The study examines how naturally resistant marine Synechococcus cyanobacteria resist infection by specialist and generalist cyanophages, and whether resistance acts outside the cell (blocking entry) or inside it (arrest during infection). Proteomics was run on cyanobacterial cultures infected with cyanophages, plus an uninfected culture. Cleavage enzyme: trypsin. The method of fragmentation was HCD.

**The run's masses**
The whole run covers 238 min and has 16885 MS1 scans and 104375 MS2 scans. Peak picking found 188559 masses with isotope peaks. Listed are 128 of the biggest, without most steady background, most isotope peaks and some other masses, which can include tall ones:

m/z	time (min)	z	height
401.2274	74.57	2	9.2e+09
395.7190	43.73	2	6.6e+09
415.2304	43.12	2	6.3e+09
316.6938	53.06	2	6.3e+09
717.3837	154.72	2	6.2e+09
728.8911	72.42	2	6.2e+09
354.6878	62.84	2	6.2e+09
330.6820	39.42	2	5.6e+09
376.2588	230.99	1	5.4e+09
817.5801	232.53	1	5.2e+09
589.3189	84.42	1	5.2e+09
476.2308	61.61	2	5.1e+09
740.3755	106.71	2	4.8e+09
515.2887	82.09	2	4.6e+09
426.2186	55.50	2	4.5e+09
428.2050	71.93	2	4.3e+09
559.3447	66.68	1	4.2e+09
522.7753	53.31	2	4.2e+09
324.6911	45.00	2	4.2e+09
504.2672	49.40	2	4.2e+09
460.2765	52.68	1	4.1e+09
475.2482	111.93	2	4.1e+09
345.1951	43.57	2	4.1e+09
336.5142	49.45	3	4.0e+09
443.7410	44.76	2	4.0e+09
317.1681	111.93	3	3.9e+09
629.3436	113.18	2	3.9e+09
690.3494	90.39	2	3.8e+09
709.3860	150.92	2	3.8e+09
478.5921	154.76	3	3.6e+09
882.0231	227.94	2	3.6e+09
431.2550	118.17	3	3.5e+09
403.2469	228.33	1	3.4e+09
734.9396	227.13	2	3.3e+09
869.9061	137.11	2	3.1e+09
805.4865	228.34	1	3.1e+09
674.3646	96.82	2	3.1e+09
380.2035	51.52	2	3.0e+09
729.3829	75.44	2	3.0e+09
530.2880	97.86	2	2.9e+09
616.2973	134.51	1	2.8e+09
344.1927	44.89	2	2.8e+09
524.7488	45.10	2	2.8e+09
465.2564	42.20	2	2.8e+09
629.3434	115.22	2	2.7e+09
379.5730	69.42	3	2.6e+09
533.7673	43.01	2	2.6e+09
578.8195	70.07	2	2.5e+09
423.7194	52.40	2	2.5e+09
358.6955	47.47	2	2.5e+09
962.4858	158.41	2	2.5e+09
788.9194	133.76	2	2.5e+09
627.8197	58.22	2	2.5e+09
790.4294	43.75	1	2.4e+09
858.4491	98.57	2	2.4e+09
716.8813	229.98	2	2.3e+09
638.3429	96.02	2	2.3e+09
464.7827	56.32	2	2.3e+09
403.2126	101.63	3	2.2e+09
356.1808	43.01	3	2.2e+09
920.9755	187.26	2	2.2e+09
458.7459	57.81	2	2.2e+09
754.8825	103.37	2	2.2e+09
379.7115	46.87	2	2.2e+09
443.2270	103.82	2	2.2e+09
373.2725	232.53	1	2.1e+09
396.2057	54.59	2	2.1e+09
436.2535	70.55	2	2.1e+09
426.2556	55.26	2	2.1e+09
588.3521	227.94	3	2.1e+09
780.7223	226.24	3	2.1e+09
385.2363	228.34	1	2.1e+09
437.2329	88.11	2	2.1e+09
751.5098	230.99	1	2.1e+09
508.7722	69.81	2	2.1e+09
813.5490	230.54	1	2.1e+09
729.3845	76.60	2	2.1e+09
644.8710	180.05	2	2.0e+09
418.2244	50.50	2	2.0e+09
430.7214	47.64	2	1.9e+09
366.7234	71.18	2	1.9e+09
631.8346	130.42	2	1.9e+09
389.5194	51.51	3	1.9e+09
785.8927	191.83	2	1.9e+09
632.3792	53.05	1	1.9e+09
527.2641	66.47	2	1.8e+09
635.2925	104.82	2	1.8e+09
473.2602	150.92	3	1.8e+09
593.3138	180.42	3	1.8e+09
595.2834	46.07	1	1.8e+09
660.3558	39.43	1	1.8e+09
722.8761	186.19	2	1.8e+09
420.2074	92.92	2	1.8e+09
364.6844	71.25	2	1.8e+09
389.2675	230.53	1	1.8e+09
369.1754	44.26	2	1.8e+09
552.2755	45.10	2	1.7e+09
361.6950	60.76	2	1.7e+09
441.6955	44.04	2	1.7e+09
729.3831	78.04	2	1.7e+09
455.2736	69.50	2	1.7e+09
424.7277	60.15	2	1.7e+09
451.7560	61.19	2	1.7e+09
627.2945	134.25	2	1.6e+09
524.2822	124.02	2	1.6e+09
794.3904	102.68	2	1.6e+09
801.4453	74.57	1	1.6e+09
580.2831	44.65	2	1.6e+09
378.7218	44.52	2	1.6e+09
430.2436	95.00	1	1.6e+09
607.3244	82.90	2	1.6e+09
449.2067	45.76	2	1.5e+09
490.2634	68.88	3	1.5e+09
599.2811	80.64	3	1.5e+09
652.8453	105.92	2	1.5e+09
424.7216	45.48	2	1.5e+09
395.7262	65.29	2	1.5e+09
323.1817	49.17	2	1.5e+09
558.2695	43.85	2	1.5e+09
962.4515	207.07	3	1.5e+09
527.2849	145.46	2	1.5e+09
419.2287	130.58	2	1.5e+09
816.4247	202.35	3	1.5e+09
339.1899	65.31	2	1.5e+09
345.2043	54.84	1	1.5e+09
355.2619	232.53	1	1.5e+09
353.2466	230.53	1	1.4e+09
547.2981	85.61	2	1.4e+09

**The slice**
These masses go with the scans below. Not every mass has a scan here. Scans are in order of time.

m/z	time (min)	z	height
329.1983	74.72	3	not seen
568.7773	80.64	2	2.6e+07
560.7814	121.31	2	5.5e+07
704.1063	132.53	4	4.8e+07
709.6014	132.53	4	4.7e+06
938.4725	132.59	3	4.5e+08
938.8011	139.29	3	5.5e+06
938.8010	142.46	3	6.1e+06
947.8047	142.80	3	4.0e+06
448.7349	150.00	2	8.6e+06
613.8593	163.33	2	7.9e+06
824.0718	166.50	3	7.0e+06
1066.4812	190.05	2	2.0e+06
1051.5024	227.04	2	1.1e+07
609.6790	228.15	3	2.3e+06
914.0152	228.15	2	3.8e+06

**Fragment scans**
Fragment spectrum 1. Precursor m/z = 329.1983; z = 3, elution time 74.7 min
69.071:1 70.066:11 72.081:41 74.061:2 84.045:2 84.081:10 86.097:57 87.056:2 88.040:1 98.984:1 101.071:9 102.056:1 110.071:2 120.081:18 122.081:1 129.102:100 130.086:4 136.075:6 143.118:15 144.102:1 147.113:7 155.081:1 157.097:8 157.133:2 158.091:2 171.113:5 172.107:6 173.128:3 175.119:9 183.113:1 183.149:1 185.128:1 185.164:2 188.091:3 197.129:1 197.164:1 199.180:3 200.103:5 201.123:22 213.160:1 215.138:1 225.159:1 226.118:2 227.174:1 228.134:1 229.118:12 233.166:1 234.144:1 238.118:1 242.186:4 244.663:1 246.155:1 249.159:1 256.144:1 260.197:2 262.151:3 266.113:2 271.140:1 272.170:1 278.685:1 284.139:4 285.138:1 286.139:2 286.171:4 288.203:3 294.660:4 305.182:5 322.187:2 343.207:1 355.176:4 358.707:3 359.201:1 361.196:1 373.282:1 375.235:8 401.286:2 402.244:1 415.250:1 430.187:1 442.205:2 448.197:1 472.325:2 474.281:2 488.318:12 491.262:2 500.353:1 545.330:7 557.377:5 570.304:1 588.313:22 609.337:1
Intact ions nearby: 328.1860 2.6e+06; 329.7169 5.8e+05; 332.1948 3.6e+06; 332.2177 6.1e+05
Leading candidate: GVLKPWASK, 0.99
Fragment assignments: 70.066 imm. P | 72.081 imm. V | 74.061 y1++ | 84.081 imm. K-NH3 | 86.097 imm. L/I | 129.102 a2 | 130.086 y1-NH3 | 147.113 y1 | 157.097 b2 | 185.164 internal VL-CO | 213.160 internal VL | 234.144 y2 | 242.186 a3 | 256.144 internal PW-CO | 284.139 internal PW | 294.660 y5++ | 305.182 y3 | 355.176 internal PWA | 358.707 y6++ | 415.250 y7++ | 442.205 internal PWAS | 491.262 y4 | 570.304 y5-H2O | 588.313 y5

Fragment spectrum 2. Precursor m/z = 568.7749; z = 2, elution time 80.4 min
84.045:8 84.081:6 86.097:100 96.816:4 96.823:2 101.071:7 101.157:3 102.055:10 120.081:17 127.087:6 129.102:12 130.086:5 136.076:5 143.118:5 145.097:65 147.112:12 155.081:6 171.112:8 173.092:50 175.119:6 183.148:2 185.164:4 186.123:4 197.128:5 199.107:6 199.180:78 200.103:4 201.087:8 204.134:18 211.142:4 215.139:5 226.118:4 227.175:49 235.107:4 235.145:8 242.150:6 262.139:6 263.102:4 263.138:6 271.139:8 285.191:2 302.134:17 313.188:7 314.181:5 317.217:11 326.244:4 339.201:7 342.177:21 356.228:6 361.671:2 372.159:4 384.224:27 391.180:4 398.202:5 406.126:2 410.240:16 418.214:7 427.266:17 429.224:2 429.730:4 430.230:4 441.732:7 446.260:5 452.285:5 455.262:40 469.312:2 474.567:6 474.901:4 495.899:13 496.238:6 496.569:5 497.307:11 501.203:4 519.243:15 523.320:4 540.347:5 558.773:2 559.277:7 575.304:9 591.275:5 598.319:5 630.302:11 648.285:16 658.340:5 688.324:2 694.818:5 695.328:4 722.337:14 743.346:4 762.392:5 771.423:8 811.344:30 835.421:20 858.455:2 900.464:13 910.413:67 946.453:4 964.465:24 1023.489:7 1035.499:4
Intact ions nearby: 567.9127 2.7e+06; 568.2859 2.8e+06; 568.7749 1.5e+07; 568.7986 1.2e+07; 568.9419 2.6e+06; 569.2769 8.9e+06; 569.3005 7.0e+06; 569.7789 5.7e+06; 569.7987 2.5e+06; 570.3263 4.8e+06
Leading candidate: TAELM(ox)EELGK, 0.90
Fragment assignments: 84.045 imm. E-H2O | 84.081 imm. K-NH3 | 86.097 imm. L/I | 102.055 imm. E | 129.102 y1-H2O | 130.086 y1-NH3 | 145.097 a2 | 147.112 y1 | 155.081 b2-H2O | 173.092 b2 | 186.123 y2-H2O | 204.134 y2 | 302.134 b3 | 317.217 y3 | 361.671 y6++ | 406.126 internal M(ox)EE | 418.214 y7++ | 446.260 y4 | 575.304 y5 | 658.340 y6-CH4SO | 722.337 y6 | 771.423 y7-CH4SO | 835.421 y7 | 900.464 y8-CH4SO | 946.453 y8-H2O | 964.465 y8 | 1035.499 y9
Probably mixed in: IIVYEGAEDK (2+, m/z 568.80): 227.175 b2 | 262.139 y2 | 326.244 b3 | 391.180 y3 | 519.243 y5 | 648.285 y6 | 811.344 y7 | 910.413 y8

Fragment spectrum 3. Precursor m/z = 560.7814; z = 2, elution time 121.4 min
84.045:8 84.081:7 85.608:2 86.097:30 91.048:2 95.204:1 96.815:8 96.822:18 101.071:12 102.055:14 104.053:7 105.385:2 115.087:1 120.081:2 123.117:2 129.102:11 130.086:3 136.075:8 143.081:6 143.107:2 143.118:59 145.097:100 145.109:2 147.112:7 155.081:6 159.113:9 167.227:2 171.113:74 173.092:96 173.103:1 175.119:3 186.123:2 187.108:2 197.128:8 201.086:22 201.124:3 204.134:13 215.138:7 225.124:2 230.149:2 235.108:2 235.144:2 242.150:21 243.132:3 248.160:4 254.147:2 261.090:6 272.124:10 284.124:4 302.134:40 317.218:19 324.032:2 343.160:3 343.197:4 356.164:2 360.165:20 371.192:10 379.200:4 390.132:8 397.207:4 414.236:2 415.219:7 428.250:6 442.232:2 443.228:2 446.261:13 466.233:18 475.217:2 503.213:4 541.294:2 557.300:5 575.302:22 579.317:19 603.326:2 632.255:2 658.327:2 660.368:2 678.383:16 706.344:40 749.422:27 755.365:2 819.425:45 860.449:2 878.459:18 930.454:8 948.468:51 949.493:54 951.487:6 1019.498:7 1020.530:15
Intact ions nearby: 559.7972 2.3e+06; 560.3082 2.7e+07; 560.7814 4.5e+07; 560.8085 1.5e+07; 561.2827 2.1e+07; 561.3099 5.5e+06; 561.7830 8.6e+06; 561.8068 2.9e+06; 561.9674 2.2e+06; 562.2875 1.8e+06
Against scan 2, this peptide measures about 15.99 Da lighter. Shared peaks include that scan's b2, b3, y1, y2, y3, y4 and y5. Shifted by that mass: that scan's y6 to 706.344, y7 to 819.425, y8 to 948.468, y9 to 1019.498.
Leading candidate: TAELMEELGK, 0.99
Fragment assignments: 84.045 imm. E-H2O | 84.081 imm. K-NH3 | 86.097 imm. L/I | 102.055 imm. E | 104.053 imm. M | 129.102 y1-H2O | 130.086 y1-NH3 | 145.097 a2 | 147.112 y1 | 155.081 b2-H2O | 173.092 b2 | 186.123 y2-H2O | 187.108 y2-NH3 | 201.086 internal AE | 204.134 y2 | 215.138 internal EL-CO | 225.124 internal EL-H2O | 243.132 internal EL | 261.090 internal ME | 284.124 b3-H2O | 302.134 b3 | 317.218 y3 | 390.132 internal MEE | 397.207 b4-H2O | 415.219 b4 | 428.250 y4-H2O | 446.261 y4 | 503.213 internal ELME | 575.302 y5 | 706.344 y6 | 819.425 y7 | 930.454 y8-H2O | 948.468 y8 | 1019.498 y9
Probably mixed in: VAAEAVLSMTK (2+, m/z 560.31): 171.113 b2 | 242.150 b3 | 248.160 y2 | 371.192 b4 | 379.200 y3 | 442.232 b5 | 466.233 y4 | 541.294 b6 | 579.317 y5 | 678.383 y6 | 749.422 y7 | 878.459 y8

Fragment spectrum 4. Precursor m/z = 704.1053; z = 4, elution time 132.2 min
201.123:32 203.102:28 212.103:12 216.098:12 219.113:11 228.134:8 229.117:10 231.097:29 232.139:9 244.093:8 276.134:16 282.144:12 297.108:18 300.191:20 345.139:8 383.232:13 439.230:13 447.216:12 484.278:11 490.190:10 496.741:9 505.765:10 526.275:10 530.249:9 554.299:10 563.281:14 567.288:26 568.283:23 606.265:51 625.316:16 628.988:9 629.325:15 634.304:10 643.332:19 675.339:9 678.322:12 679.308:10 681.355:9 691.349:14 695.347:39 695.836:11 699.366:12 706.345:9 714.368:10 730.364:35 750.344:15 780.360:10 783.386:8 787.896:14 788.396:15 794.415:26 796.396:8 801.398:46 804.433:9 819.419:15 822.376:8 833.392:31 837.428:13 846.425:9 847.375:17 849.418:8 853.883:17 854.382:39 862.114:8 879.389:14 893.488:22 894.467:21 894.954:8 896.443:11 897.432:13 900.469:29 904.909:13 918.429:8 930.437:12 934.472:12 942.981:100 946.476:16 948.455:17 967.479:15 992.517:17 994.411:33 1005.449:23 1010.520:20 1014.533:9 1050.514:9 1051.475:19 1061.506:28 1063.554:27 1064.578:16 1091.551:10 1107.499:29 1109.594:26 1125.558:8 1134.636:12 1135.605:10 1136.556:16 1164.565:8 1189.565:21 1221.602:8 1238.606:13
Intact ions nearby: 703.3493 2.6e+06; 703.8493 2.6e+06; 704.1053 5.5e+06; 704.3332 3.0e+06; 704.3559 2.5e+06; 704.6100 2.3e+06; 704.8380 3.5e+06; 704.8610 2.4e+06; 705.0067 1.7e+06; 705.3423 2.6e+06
Leading candidate: TEPTTLASQPNVDTSHAAVVVQQTYR, 0.99
Fragment assignments: 203.102 a2 | 231.097 b2 | 439.230 y3 | 484.278 internal PTTLA | 530.249 b5 | 567.288 y4 | 625.316 b6-H2O | 628.988 y17+++ | 629.325 y17+++ iso1 | 643.332 b6 | 678.322 y5-NH3 | 695.347 y5 | 714.368 b7 | 783.386 b8-H2O | 787.896 y14++ | 788.396 y14++ iso1 | 794.415 y6 | 801.398 b8 | 837.428 y15++ | 893.488 y7 | 894.467 y16++ | 934.472 y17-NH3++ | 942.981 y17++ | 1010.520 b20++ | 1050.514 y19++ | 1134.636 y10 | 1221.602 b12-H2O | 1238.606 b24++

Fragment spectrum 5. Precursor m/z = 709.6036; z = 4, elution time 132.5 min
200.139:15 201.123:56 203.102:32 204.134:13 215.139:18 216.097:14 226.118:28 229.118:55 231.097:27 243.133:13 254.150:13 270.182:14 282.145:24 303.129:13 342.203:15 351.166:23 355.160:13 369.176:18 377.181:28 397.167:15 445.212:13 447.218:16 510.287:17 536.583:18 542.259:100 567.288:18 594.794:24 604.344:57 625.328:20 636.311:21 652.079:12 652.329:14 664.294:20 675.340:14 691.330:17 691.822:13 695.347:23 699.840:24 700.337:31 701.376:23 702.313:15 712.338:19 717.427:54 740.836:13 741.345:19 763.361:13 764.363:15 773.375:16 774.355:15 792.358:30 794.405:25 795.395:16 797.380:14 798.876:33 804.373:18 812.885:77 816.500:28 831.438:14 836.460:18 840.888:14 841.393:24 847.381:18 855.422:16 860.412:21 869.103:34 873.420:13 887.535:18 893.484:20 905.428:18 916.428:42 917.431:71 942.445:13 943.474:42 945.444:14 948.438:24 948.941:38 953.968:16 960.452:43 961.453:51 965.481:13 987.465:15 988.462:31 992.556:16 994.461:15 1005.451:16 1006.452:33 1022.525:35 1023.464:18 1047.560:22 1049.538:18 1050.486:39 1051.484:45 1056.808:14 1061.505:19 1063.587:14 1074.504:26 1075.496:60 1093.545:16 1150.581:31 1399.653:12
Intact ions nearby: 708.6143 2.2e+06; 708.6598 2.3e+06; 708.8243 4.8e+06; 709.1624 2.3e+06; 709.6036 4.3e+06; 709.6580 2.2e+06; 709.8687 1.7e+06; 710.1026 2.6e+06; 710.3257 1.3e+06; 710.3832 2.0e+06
Leading candidate: TEPTTLASQPNVDTSHAAVVVQQTYR + a sodium ion in place of a proton (+21.982 Da) (site open), 0.40
Fragment assignments: 203.102 a2 | 231.097 b2 | 567.288 y4 | 625.328 b6-H2O | 636.311 y17+++ | 652.079 y24++++ | 652.329 y24++++ iso1 | 695.347 y5 | 794.405 y6 | 798.876 y14++ | 869.103 y24+++ | 893.484 y7 | 945.444 y17-NH3++ | 953.968 y17++ | 992.556 y8 | 1061.505 y19++ | 1063.587 y9

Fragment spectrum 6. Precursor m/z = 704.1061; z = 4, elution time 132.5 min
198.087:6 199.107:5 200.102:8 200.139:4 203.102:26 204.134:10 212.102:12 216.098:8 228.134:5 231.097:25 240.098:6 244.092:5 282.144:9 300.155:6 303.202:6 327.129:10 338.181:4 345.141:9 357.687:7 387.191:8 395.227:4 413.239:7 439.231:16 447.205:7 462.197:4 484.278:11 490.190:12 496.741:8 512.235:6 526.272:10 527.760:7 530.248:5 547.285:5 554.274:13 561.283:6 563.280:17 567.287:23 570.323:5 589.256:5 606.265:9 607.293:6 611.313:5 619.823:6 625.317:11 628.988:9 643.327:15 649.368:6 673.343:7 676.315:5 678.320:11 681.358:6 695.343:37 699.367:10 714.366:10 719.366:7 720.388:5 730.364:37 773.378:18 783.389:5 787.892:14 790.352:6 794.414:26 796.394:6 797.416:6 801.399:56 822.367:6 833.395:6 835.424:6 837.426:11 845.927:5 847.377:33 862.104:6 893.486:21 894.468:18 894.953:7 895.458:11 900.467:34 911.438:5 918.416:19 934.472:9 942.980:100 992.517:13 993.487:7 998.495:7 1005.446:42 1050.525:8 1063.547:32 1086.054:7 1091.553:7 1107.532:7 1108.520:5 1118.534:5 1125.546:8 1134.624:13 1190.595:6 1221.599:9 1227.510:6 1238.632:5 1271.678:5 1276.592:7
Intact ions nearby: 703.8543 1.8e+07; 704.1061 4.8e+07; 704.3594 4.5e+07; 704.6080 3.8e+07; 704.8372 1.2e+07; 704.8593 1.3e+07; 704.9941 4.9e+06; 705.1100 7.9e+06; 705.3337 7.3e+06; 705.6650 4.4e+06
Same precursor as scan 4 and at about the same time. Shared peaks include scan 4's y7, y10, y14++, y15++, y16++, y17++, y17+++ and y19++.
Leading candidate: TEPTTLASQPNVDTSHAAVVVQQTYR, 0.99
Fragment assignments: 198.087 internal SQ-H2O | 199.107 internal PT | 200.139 internal VQ-CO | 203.102 a2 | 212.102 internal PN | 216.098 internal SQ | 228.134 internal VQ | 231.097 b2 | 300.155 a3 | 338.181 y2 | 413.239 internal PTTL | 439.231 y3 | 484.278 internal PTTLA | 512.235 b5-H2O | 530.248 b5 | 567.287 y4 | 625.317 b6-H2O | 628.988 y17+++ | 643.327 b6 | 678.320 y5-NH3 | 695.343 y5 | 714.366 b7 | 783.389 b8-H2O | 787.892 y14++ | 794.414 y6 | 801.399 b8 | 837.426 y15++ | 893.486 y7 | 894.468 y16++ | 911.438 b18++ | 934.472 y17-NH3++ | 942.980 y17++ | 998.495 y18-NH3++ | 1050.525 y19++ | 1086.054 y20++ | 1134.624 y10 | 1221.599 b12-H2O | 1238.632 b24++ | 1271.678 y11

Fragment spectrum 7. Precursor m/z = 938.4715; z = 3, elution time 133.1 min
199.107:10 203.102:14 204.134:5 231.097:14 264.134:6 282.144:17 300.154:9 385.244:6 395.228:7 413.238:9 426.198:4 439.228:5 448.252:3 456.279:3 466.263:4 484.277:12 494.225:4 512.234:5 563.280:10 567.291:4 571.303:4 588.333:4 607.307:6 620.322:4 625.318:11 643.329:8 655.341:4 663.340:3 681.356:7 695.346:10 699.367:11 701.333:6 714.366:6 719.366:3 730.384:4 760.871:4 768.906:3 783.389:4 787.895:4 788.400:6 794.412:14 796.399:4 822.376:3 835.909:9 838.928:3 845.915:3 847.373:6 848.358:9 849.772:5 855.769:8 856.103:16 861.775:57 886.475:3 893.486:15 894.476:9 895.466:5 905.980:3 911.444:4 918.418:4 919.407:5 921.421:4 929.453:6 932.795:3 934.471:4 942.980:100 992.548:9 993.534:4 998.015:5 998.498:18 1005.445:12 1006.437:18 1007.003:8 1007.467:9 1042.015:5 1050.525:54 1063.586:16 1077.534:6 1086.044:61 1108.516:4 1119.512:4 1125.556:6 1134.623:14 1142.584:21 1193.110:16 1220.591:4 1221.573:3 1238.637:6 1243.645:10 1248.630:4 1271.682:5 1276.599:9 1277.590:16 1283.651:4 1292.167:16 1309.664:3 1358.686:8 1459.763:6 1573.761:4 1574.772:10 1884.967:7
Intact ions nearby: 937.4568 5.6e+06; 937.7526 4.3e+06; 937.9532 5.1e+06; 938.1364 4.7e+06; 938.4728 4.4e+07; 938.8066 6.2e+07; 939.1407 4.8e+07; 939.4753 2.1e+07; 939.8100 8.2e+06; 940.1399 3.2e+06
Same neutral mass as scan 4, at another charge. Shared peaks include that scan's y4, y5, y6, y7, y10, y14++, y17++ and y19++.
Leading candidate: TEPTTLASQPNVDTSHAAVVVQQTYR, 0.99
Fragment assignments: 199.107 internal PT | 203.102 a2 | 231.097 b2 | 300.154 a3 | 413.238 internal PTTL | 426.198 internal PNVD | 439.228 y3 | 484.277 internal PTTLA | 512.234 b5-H2O | 567.291 y4 | 625.318 b6-H2O | 643.329 b6 | 695.346 y5 | 714.366 b7 | 730.384 y13++ | 783.389 b8-H2O | 787.895 y14++ | 788.400 y14++ iso1 | 794.412 y6 | 861.775 y24+++ | 893.486 y7 | 911.444 b18++ | 929.453 b9 | 932.795 precursor-NH3+++ | 934.471 y17-NH3++ | 942.980 y17++ | 992.548 y8 | 998.015 y18-H2O++ | 998.498 y18-NH3++ | 1007.003 y18++ | 1042.015 y19-NH3++ | 1050.525 y19++ | 1063.586 y9 | 1077.534 y20-NH3++ | 1086.044 y20++ | 1134.623 y10 | 1142.584 y21++ | 1193.110 y22++ | 1243.645 y23++ | 1271.682 y11 | 1283.651 y24-NH3++ | 1292.167 y24++ | 1459.763 y13 | 1574.772 y14 | 1884.967 y17

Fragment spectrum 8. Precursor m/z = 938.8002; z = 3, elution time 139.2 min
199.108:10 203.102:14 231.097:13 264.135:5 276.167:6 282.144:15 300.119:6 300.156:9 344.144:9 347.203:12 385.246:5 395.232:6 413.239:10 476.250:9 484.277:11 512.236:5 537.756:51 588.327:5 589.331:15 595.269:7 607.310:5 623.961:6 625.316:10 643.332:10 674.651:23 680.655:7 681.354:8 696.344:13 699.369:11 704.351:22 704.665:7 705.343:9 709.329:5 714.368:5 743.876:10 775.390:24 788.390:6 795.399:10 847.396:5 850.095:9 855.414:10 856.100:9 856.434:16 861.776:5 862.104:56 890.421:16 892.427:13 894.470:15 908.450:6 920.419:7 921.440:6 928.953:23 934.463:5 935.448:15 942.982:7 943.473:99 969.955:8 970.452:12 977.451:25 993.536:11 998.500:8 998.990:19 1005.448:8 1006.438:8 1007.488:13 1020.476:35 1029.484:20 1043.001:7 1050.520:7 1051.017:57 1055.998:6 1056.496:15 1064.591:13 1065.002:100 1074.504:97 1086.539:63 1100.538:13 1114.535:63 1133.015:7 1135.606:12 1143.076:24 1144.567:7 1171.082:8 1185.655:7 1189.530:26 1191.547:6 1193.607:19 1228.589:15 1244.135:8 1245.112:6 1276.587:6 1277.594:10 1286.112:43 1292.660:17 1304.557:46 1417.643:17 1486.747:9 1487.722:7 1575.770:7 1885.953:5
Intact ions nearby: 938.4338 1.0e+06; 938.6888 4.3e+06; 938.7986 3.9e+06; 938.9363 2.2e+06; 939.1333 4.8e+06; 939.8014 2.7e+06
Relative to scan 6, the neutral mass is about 0.98 Da heavier. Shared peaks include scan 6's b2, b6 and b7. Shifted by that mass, divided by the ion's charge: that scan's y6 to 795.399, y7 to 894.470, y10 to 1135.606, y14++ to 788.390, y17++ to 943.473.
Leading candidate: TEPTTLASQPNVDTSHAAVVVQ(deam)QTYR, 0.55; alternatively TEPTTLASQPNVDTSHAAVVVQQ(deam)TYR, 0.40
Fragment assignments, taking the likeliest candidate: 203.102 a2 | 231.097 b2 | 300.156 a3 | 413.239 internal PTTL | 484.277 internal PTTLA | 512.236 b5-H2O | 625.316 b6-H2O | 643.332 b6 | 696.344 y5 | 714.368 b7 | 788.390 y14++ | 795.399 y6 | 862.104 y24+++ | 894.470 y7 | 934.463 y17-H2O++ | 943.473 y17++ | 993.536 y8 | 998.500 y18-H2O++ | 998.990 y18-NH3++ | 1007.488 y18++ | 1051.017 y19++ | 1064.591 y9 | 1086.539 y20++ | 1135.606 y10 | 1143.076 y21++ | 1193.607 y22++ | 1244.135 y23++ | 1292.660 y24++ | 1575.770 y14 | 1885.953 y17

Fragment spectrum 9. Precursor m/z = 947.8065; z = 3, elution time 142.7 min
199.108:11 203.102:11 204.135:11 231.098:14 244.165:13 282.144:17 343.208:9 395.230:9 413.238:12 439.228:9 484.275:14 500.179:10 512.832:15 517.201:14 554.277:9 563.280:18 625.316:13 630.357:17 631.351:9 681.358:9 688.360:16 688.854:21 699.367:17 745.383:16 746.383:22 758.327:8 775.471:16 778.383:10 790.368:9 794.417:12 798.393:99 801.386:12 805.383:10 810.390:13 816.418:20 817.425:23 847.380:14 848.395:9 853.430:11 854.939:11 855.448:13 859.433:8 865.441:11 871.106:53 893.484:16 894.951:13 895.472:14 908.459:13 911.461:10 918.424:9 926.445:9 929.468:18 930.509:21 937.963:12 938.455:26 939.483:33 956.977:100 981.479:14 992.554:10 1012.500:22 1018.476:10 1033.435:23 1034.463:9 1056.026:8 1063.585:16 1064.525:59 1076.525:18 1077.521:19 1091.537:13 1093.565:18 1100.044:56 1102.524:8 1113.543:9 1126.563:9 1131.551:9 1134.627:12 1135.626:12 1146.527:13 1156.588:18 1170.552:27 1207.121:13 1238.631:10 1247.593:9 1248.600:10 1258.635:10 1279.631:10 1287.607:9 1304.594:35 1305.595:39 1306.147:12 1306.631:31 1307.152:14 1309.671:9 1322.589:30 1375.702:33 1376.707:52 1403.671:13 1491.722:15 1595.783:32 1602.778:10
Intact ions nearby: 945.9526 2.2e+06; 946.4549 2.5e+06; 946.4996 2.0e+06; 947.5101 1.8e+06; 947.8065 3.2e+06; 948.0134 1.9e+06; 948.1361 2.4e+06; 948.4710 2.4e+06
Compared with scan 6, the neutral mass is about 28.00 Da heavier. The peaks in common include that scan's b2, y3, y6, y7 and y10. Moved by the same mass, divided by the ion's charge: that scan's y16++ to 908.459, y17++ to 956.977, y19++ to 1064.525, y20++ to 1100.044.
Leading candidate: TEPTTLASQPNVDTS(fo)HAAVVVQQTYR, 0.55; alternatively TEPTTLASQPNVDT(fo)SHAAVVVQQTYR, 0.30
Fragment assignments, taking the likeliest candidate: 203.102 a2 | 231.098 b2 | 413.238 internal PTTL | 439.228 y3 | 484.275 internal PTTLA | 625.316 b6-H2O | 794.417 y6 | 871.106 y24+++ | 893.484 y7 | 908.459 y16++ | 911.461 b9-H2O | 929.468 b9 | 956.977 y17++ | 992.554 y8 | 1012.500 y18-NH3++ | 1056.026 y19-NH3++ | 1063.585 y9 | 1064.525 y19++ | 1091.537 y20-NH3++ | 1100.044 y20++ | 1134.627 y10 | 1135.626 y10 iso1 | 1156.588 y21++ | 1207.121 y22++ | 1306.147 y24++ | 1602.778 y14

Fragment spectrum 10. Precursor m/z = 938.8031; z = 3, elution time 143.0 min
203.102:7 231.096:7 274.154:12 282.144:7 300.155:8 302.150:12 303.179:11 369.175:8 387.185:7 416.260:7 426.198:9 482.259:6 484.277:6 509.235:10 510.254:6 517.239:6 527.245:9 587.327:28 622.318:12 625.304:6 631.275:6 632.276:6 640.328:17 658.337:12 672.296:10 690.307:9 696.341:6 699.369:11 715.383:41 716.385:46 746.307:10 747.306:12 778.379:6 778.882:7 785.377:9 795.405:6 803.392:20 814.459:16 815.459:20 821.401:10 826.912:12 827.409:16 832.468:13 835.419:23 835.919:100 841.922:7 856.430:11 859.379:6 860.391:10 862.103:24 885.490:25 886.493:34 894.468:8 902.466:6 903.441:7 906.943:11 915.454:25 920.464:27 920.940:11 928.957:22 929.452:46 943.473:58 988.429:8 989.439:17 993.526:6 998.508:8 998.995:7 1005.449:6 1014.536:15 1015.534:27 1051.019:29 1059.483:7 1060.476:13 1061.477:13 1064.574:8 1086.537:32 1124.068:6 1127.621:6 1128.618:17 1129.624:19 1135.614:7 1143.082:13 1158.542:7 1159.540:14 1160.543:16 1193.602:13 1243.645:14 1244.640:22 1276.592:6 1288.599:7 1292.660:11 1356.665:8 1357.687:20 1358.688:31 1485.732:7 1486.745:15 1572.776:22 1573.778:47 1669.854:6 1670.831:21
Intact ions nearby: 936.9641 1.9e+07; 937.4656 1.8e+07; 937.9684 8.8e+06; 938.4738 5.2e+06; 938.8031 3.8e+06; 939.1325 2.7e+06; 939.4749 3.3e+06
Relative to scan 6, the neutral mass is about 0.99 Da heavier. The peaks in common include scan 6's b2. Moved by the same mass, divided by the ion's charge: scan 6's y6 to 795.405, y7 to 894.468, y10 to 1135.614, y17++ to 943.473, y19++ to 1051.019.
Leading candidate: TEPTTLASQPNVDTSHAAVVVQQ(deam)TYR, 0.65; alternatively TEPTTLASQPNVDTSHAAVVVQ(deam)QTYR, 0.30
Fragment assignments, taking the likeliest candidate: 203.102 a2 | 231.096 b2 | 300.155 a3 | 778.379 y6-NH3 | 795.405 y6 | 862.103 y24+++ | 894.468 y7 | 929.452 b9 | 943.473 y17++ | 993.526 y8 | 998.508 y18-H2O++ | 998.995 y18-NH3++ | 1051.019 y19++ | 1064.574 y9 | 1086.537 y20++ | 1124.068 b22++ | 1135.614 y10 | 1143.082 y21++ | 1193.602 y22++ | 1292.660 y24++

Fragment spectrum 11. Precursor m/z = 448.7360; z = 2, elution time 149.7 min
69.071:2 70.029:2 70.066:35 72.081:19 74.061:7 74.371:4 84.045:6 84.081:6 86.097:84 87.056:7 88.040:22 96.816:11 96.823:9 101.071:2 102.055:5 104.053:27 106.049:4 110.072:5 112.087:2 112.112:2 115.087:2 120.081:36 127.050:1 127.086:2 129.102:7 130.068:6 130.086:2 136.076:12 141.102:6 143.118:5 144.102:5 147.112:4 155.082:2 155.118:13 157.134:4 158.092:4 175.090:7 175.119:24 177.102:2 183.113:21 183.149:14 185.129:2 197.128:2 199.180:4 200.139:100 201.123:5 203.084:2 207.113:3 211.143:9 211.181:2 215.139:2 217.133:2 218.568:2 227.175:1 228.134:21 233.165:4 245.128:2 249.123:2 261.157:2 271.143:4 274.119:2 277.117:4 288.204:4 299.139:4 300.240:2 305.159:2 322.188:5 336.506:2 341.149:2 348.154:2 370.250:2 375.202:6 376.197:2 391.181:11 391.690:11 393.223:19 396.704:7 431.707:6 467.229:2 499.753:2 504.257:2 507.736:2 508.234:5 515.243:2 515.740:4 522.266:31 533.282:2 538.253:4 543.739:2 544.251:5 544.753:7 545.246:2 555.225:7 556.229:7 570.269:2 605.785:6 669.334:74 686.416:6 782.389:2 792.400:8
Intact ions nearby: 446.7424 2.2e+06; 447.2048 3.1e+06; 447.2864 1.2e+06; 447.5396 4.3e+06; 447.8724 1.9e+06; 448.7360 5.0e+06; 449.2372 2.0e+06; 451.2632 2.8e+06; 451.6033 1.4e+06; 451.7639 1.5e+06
Leading candidate: NLFEAFR, 0.99
Fragment assignments: 84.045 imm. E-H2O | 86.097 imm. L/I | 87.056 a1 | 102.055 imm. E | 112.087 imm. R-NH3 | 120.081 imm. F | 158.092 y1-NH3 | 175.119 y1 | 200.139 a2 | 228.134 b2 | 249.123 internal FE-CO | 277.117 internal FE | 305.159 y2-NH3 | 322.188 y2 | 348.154 internal FEA | 375.202 b3 | 376.197 y3-NH3 | 393.223 y3 | 504.257 y4-H2O | 522.266 y4 | 669.334 y5

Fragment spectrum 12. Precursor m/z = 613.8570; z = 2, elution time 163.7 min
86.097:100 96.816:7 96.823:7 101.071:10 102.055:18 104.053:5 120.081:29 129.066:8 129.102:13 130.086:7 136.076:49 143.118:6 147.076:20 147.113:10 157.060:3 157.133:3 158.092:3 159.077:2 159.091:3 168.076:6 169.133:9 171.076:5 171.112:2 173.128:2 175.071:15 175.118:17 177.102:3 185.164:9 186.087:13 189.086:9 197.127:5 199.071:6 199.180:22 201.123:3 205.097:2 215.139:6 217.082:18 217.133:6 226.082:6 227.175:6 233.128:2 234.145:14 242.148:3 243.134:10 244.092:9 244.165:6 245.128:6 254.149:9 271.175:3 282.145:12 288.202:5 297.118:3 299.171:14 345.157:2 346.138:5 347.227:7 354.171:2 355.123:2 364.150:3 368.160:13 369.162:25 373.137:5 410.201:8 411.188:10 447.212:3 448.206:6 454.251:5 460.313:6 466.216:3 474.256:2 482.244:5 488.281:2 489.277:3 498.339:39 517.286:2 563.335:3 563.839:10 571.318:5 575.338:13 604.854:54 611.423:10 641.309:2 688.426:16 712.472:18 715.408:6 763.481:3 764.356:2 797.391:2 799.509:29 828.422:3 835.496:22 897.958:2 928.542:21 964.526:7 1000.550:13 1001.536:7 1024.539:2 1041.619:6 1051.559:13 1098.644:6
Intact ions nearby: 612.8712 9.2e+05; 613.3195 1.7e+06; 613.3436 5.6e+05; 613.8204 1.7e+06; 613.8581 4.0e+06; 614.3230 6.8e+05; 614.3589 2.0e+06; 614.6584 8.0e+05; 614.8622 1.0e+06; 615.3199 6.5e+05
Leading candidate: QGLESTLPLLR, 0.99
Fragment assignments: 86.097 imm. L/I | 101.071 a1 | 102.055 imm. E | 158.092 a2 | 168.076 b2-H2O | 175.118 y1 | 186.087 b2 | 271.175 a3 | 282.145 b3-NH3 | 288.202 y2 | 299.171 b3 | 410.201 b4-H2O | 411.188 b4-NH3 | 498.339 y4 | 604.854 precursor-H2O++ | 611.423 y5 | 712.472 y6 | 799.509 y7 | 928.542 y8 | 1041.619 y9 | 1098.644 y10
Probably mixed in: SSSEFLDIISK (2+, m/z 613.32): 147.113 y1 | 175.071 b2 | 234.145 y2 | 347.227 y3 | 460.313 y4 | 575.338 y5 | 688.426 y6 | 835.496 y7 | 964.526 y8 | 1051.559 y9

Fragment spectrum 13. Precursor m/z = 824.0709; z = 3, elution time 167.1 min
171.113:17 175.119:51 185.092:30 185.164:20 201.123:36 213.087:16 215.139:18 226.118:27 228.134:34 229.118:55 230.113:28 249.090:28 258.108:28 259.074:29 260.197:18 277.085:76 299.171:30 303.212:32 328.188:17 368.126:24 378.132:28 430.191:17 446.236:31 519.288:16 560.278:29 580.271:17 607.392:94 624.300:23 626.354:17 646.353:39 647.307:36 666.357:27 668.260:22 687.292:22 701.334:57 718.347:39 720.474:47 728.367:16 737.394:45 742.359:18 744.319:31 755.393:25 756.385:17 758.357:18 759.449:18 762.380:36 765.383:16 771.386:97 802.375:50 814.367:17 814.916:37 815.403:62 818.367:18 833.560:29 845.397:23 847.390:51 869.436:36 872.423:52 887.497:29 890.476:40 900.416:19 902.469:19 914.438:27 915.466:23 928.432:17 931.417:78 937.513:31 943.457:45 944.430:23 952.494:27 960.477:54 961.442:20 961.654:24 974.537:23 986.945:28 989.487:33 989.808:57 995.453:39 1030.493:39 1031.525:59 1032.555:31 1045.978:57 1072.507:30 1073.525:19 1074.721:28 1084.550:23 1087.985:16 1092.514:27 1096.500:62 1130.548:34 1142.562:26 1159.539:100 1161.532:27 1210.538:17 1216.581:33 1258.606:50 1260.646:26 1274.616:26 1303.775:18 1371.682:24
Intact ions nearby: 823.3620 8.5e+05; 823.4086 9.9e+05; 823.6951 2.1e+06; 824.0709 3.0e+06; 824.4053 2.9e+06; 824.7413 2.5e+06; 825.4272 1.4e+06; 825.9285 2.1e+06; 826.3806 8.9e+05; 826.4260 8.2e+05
Leading candidate: (cam)-IQLDVENPSASEGILEASGEAQR, 0.75
Fragment assignments: 171.113 b1 | 175.119 y1 | 299.171 b2 | 560.278 y5 | 626.354 b5 | 647.307 y6 | 718.347 y7 | 755.393 b6 | 847.390 y8 | 869.436 b7 | 960.477 y9

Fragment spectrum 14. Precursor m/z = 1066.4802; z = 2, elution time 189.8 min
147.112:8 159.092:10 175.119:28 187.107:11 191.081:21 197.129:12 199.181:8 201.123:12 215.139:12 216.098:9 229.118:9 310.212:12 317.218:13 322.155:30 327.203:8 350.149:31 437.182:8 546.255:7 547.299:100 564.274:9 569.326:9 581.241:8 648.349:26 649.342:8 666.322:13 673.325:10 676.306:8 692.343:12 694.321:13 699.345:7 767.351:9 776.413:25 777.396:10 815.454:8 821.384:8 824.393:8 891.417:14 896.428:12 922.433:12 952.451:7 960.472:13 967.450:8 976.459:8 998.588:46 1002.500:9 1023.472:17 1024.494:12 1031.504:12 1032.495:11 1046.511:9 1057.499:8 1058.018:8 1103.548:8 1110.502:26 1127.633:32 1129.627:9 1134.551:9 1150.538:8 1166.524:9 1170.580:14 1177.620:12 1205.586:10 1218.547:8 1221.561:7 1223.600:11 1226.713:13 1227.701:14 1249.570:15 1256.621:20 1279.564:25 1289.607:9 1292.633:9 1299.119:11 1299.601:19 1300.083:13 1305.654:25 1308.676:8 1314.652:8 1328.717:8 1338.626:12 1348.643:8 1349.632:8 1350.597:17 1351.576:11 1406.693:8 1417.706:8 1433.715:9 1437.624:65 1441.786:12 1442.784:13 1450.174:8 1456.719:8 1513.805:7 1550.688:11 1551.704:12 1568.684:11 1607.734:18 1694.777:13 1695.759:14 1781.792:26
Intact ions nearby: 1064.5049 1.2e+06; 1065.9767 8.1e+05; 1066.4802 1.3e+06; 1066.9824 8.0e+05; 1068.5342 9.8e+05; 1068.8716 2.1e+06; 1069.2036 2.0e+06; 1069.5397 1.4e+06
Leading candidate: DLTSFETDLSTTEQLM(ox)ER, 0.90
Fragment assignments: 175.119 y1 | 201.123 a2 | 229.118 b2 | 546.255 b5-H2O | 564.274 b5 | 692.343 y5 | 821.384 y6 | 922.433 y7 | 952.451 y16++ | 1023.472 y8 | 1046.511 y9-CH4SO | 1057.499 precursor-H2O++ | 1110.502 y9 | 1205.586 y10-H2O | 1223.600 y10 | 1338.626 y11 | 1550.688 b14-H2O | 1551.704 y13-NH3 | 1568.684 b14

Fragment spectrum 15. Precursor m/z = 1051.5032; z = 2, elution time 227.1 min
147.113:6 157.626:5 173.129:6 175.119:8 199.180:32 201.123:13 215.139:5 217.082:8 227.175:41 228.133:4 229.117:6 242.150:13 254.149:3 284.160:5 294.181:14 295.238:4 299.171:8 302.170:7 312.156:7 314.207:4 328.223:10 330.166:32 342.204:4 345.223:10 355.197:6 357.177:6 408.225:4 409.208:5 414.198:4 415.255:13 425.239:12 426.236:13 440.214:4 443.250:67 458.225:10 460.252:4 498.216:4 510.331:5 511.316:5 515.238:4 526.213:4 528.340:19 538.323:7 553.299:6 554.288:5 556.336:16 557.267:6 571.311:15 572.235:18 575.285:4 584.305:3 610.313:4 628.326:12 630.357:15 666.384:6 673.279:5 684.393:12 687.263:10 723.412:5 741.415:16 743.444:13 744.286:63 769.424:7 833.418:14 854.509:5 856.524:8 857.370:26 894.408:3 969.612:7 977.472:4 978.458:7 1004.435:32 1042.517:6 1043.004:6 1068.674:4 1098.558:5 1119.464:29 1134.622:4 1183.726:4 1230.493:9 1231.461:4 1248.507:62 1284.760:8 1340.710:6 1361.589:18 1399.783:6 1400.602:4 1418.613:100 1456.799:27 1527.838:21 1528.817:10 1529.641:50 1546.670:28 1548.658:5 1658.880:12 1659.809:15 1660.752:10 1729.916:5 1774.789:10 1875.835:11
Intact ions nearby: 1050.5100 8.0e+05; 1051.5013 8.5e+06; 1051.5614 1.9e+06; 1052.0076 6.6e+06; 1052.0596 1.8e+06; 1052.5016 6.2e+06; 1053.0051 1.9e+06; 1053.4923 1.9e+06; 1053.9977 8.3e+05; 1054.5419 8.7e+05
Leading candidate: ILTDIQGIEDFLGDM(diox)DFK, 0.75; alternatively ILTDIQGLEDFLGDM(diox)DFK, 0.15
Fragment assignments, taking the likeliest candidate: 147.113 y1 | 199.180 a2 | 201.123 internal DI-CO | 215.139 internal LT | 217.082 internal TD | 227.175 b2 | 229.117 internal DI | 242.150 internal IQ | 294.181 y2 | 299.171 internal IQG | 312.156 internal LTD-H2O | 328.223 b3 | 330.166 internal LTD | 357.177 internal DIQ | 409.208 y3 | 414.198 internal DIQG | 415.255 a4 | 425.239 b4-H2O | 443.250 b4 | 458.225 internal TDIQ | 528.340 a5 | 538.323 b5-H2O | 556.336 b5 | 572.235 y4 | 666.384 b6-H2O | 684.393 b6 | 687.263 y5 | 741.415 b7 | 744.286 y6 | 857.370 y7 | 1004.435 y8 | 1098.558 b10 | 1119.464 y9 | 1230.493 y10-H2O | 1248.507 y10 | 1340.710 b12-H2O | 1361.589 y11 | 1400.602 y12-H2O | 1418.613 y12 | 1529.641 y13-NH3 | 1546.670 y13 | 1774.789 y15 | 1875.835 y16

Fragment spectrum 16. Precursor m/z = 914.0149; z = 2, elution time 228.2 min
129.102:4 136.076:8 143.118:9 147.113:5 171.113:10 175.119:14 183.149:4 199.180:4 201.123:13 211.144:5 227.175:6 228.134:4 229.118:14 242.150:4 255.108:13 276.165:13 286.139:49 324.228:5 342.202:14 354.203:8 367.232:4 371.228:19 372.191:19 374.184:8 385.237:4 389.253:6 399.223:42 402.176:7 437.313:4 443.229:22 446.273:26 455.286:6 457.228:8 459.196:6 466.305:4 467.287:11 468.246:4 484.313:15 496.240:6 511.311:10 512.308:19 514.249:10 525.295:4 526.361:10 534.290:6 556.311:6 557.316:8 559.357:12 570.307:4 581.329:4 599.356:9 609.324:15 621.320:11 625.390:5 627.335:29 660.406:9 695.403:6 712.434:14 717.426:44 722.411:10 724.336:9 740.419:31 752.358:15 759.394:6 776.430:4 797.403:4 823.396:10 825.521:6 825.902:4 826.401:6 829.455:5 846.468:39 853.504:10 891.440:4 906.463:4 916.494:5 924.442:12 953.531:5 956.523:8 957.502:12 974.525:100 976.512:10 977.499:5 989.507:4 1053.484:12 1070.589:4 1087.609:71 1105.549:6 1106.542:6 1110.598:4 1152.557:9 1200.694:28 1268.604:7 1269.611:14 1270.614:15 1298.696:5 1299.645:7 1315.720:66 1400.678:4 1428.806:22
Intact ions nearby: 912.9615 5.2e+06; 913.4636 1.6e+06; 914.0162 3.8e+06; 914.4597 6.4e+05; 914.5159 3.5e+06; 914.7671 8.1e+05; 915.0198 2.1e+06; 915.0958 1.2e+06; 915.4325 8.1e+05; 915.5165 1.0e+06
Leading candidate: GLDLLDLIQEGTLGLTR, 0.99
Fragment assignments: 143.118 a2 | 171.113 b2 | 175.119 y1 | 199.180 internal LL-CO | 201.123 internal LD-CO | 227.175 internal LL | 229.118 internal LD | 242.150 internal IQ | 276.165 y2 | 286.139 b3 | 342.202 internal LDL | 371.228 a4 | 389.253 y3 | 399.223 b4 | 446.273 y4 | 455.286 internal LDLL | 457.228 internal DLLD | 484.313 a5 | 512.308 b5 | 559.357 y5 | 609.324 b6-H2O | 627.335 b6 | 660.406 y6 | 717.426 y7 | 722.411 b7-H2O | 740.419 b7 | 846.468 y8 | 853.504 b8 | 956.523 y9-H2O | 957.502 y9-NH3 | 974.525 y9 | 1070.589 y10-NH3 | 1087.609 y10 | 1110.598 b10 | 1200.694 y11 | 1298.696 y12-NH3 | 1315.720 y12 | 1428.806 y13

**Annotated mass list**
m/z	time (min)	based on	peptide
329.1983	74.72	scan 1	GVLKPWASK
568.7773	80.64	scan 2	TAELM(ox)EELGK
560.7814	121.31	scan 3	TAELMEELGK
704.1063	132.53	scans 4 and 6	TEPTTLASQPNVDTSHAAVVVQQTYR
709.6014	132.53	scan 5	TEPTTLASQPNVDTSHAAVVVQQTYR + a sodium ion in place of a proton (+21.982 Da) (site open) (only a guess)
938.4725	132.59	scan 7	TEPTTLASQPNVDTSHAAVVVQQTYR
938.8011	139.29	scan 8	TEPTTLASQPNVDTSHAAVVVQ(deam)QTYR (site uncertain)
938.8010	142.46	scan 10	TEPTTLASQPNVDTSHAAVVVQQ(deam)TYR (site uncertain)
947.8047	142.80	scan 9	TEPTTLASQPNVDTS(fo)HAAVVVQQTYR (site uncertain)
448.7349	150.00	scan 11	NLFEAFR
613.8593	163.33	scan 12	QGLESTLPLLR
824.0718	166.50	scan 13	(cam)-IQLDVENPSASEGILEASGEAQR (uncertain)
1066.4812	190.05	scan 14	DLTSFETDLSTTEQLM(ox)ER
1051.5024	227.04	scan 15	ILTDIQGIEDFLGDM(diox)DFK (I or L uncertain)
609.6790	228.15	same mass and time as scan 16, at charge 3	GLDLLDLIQEGTLGLTR
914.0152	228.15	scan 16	GLDLLDLIQEGTLGLTR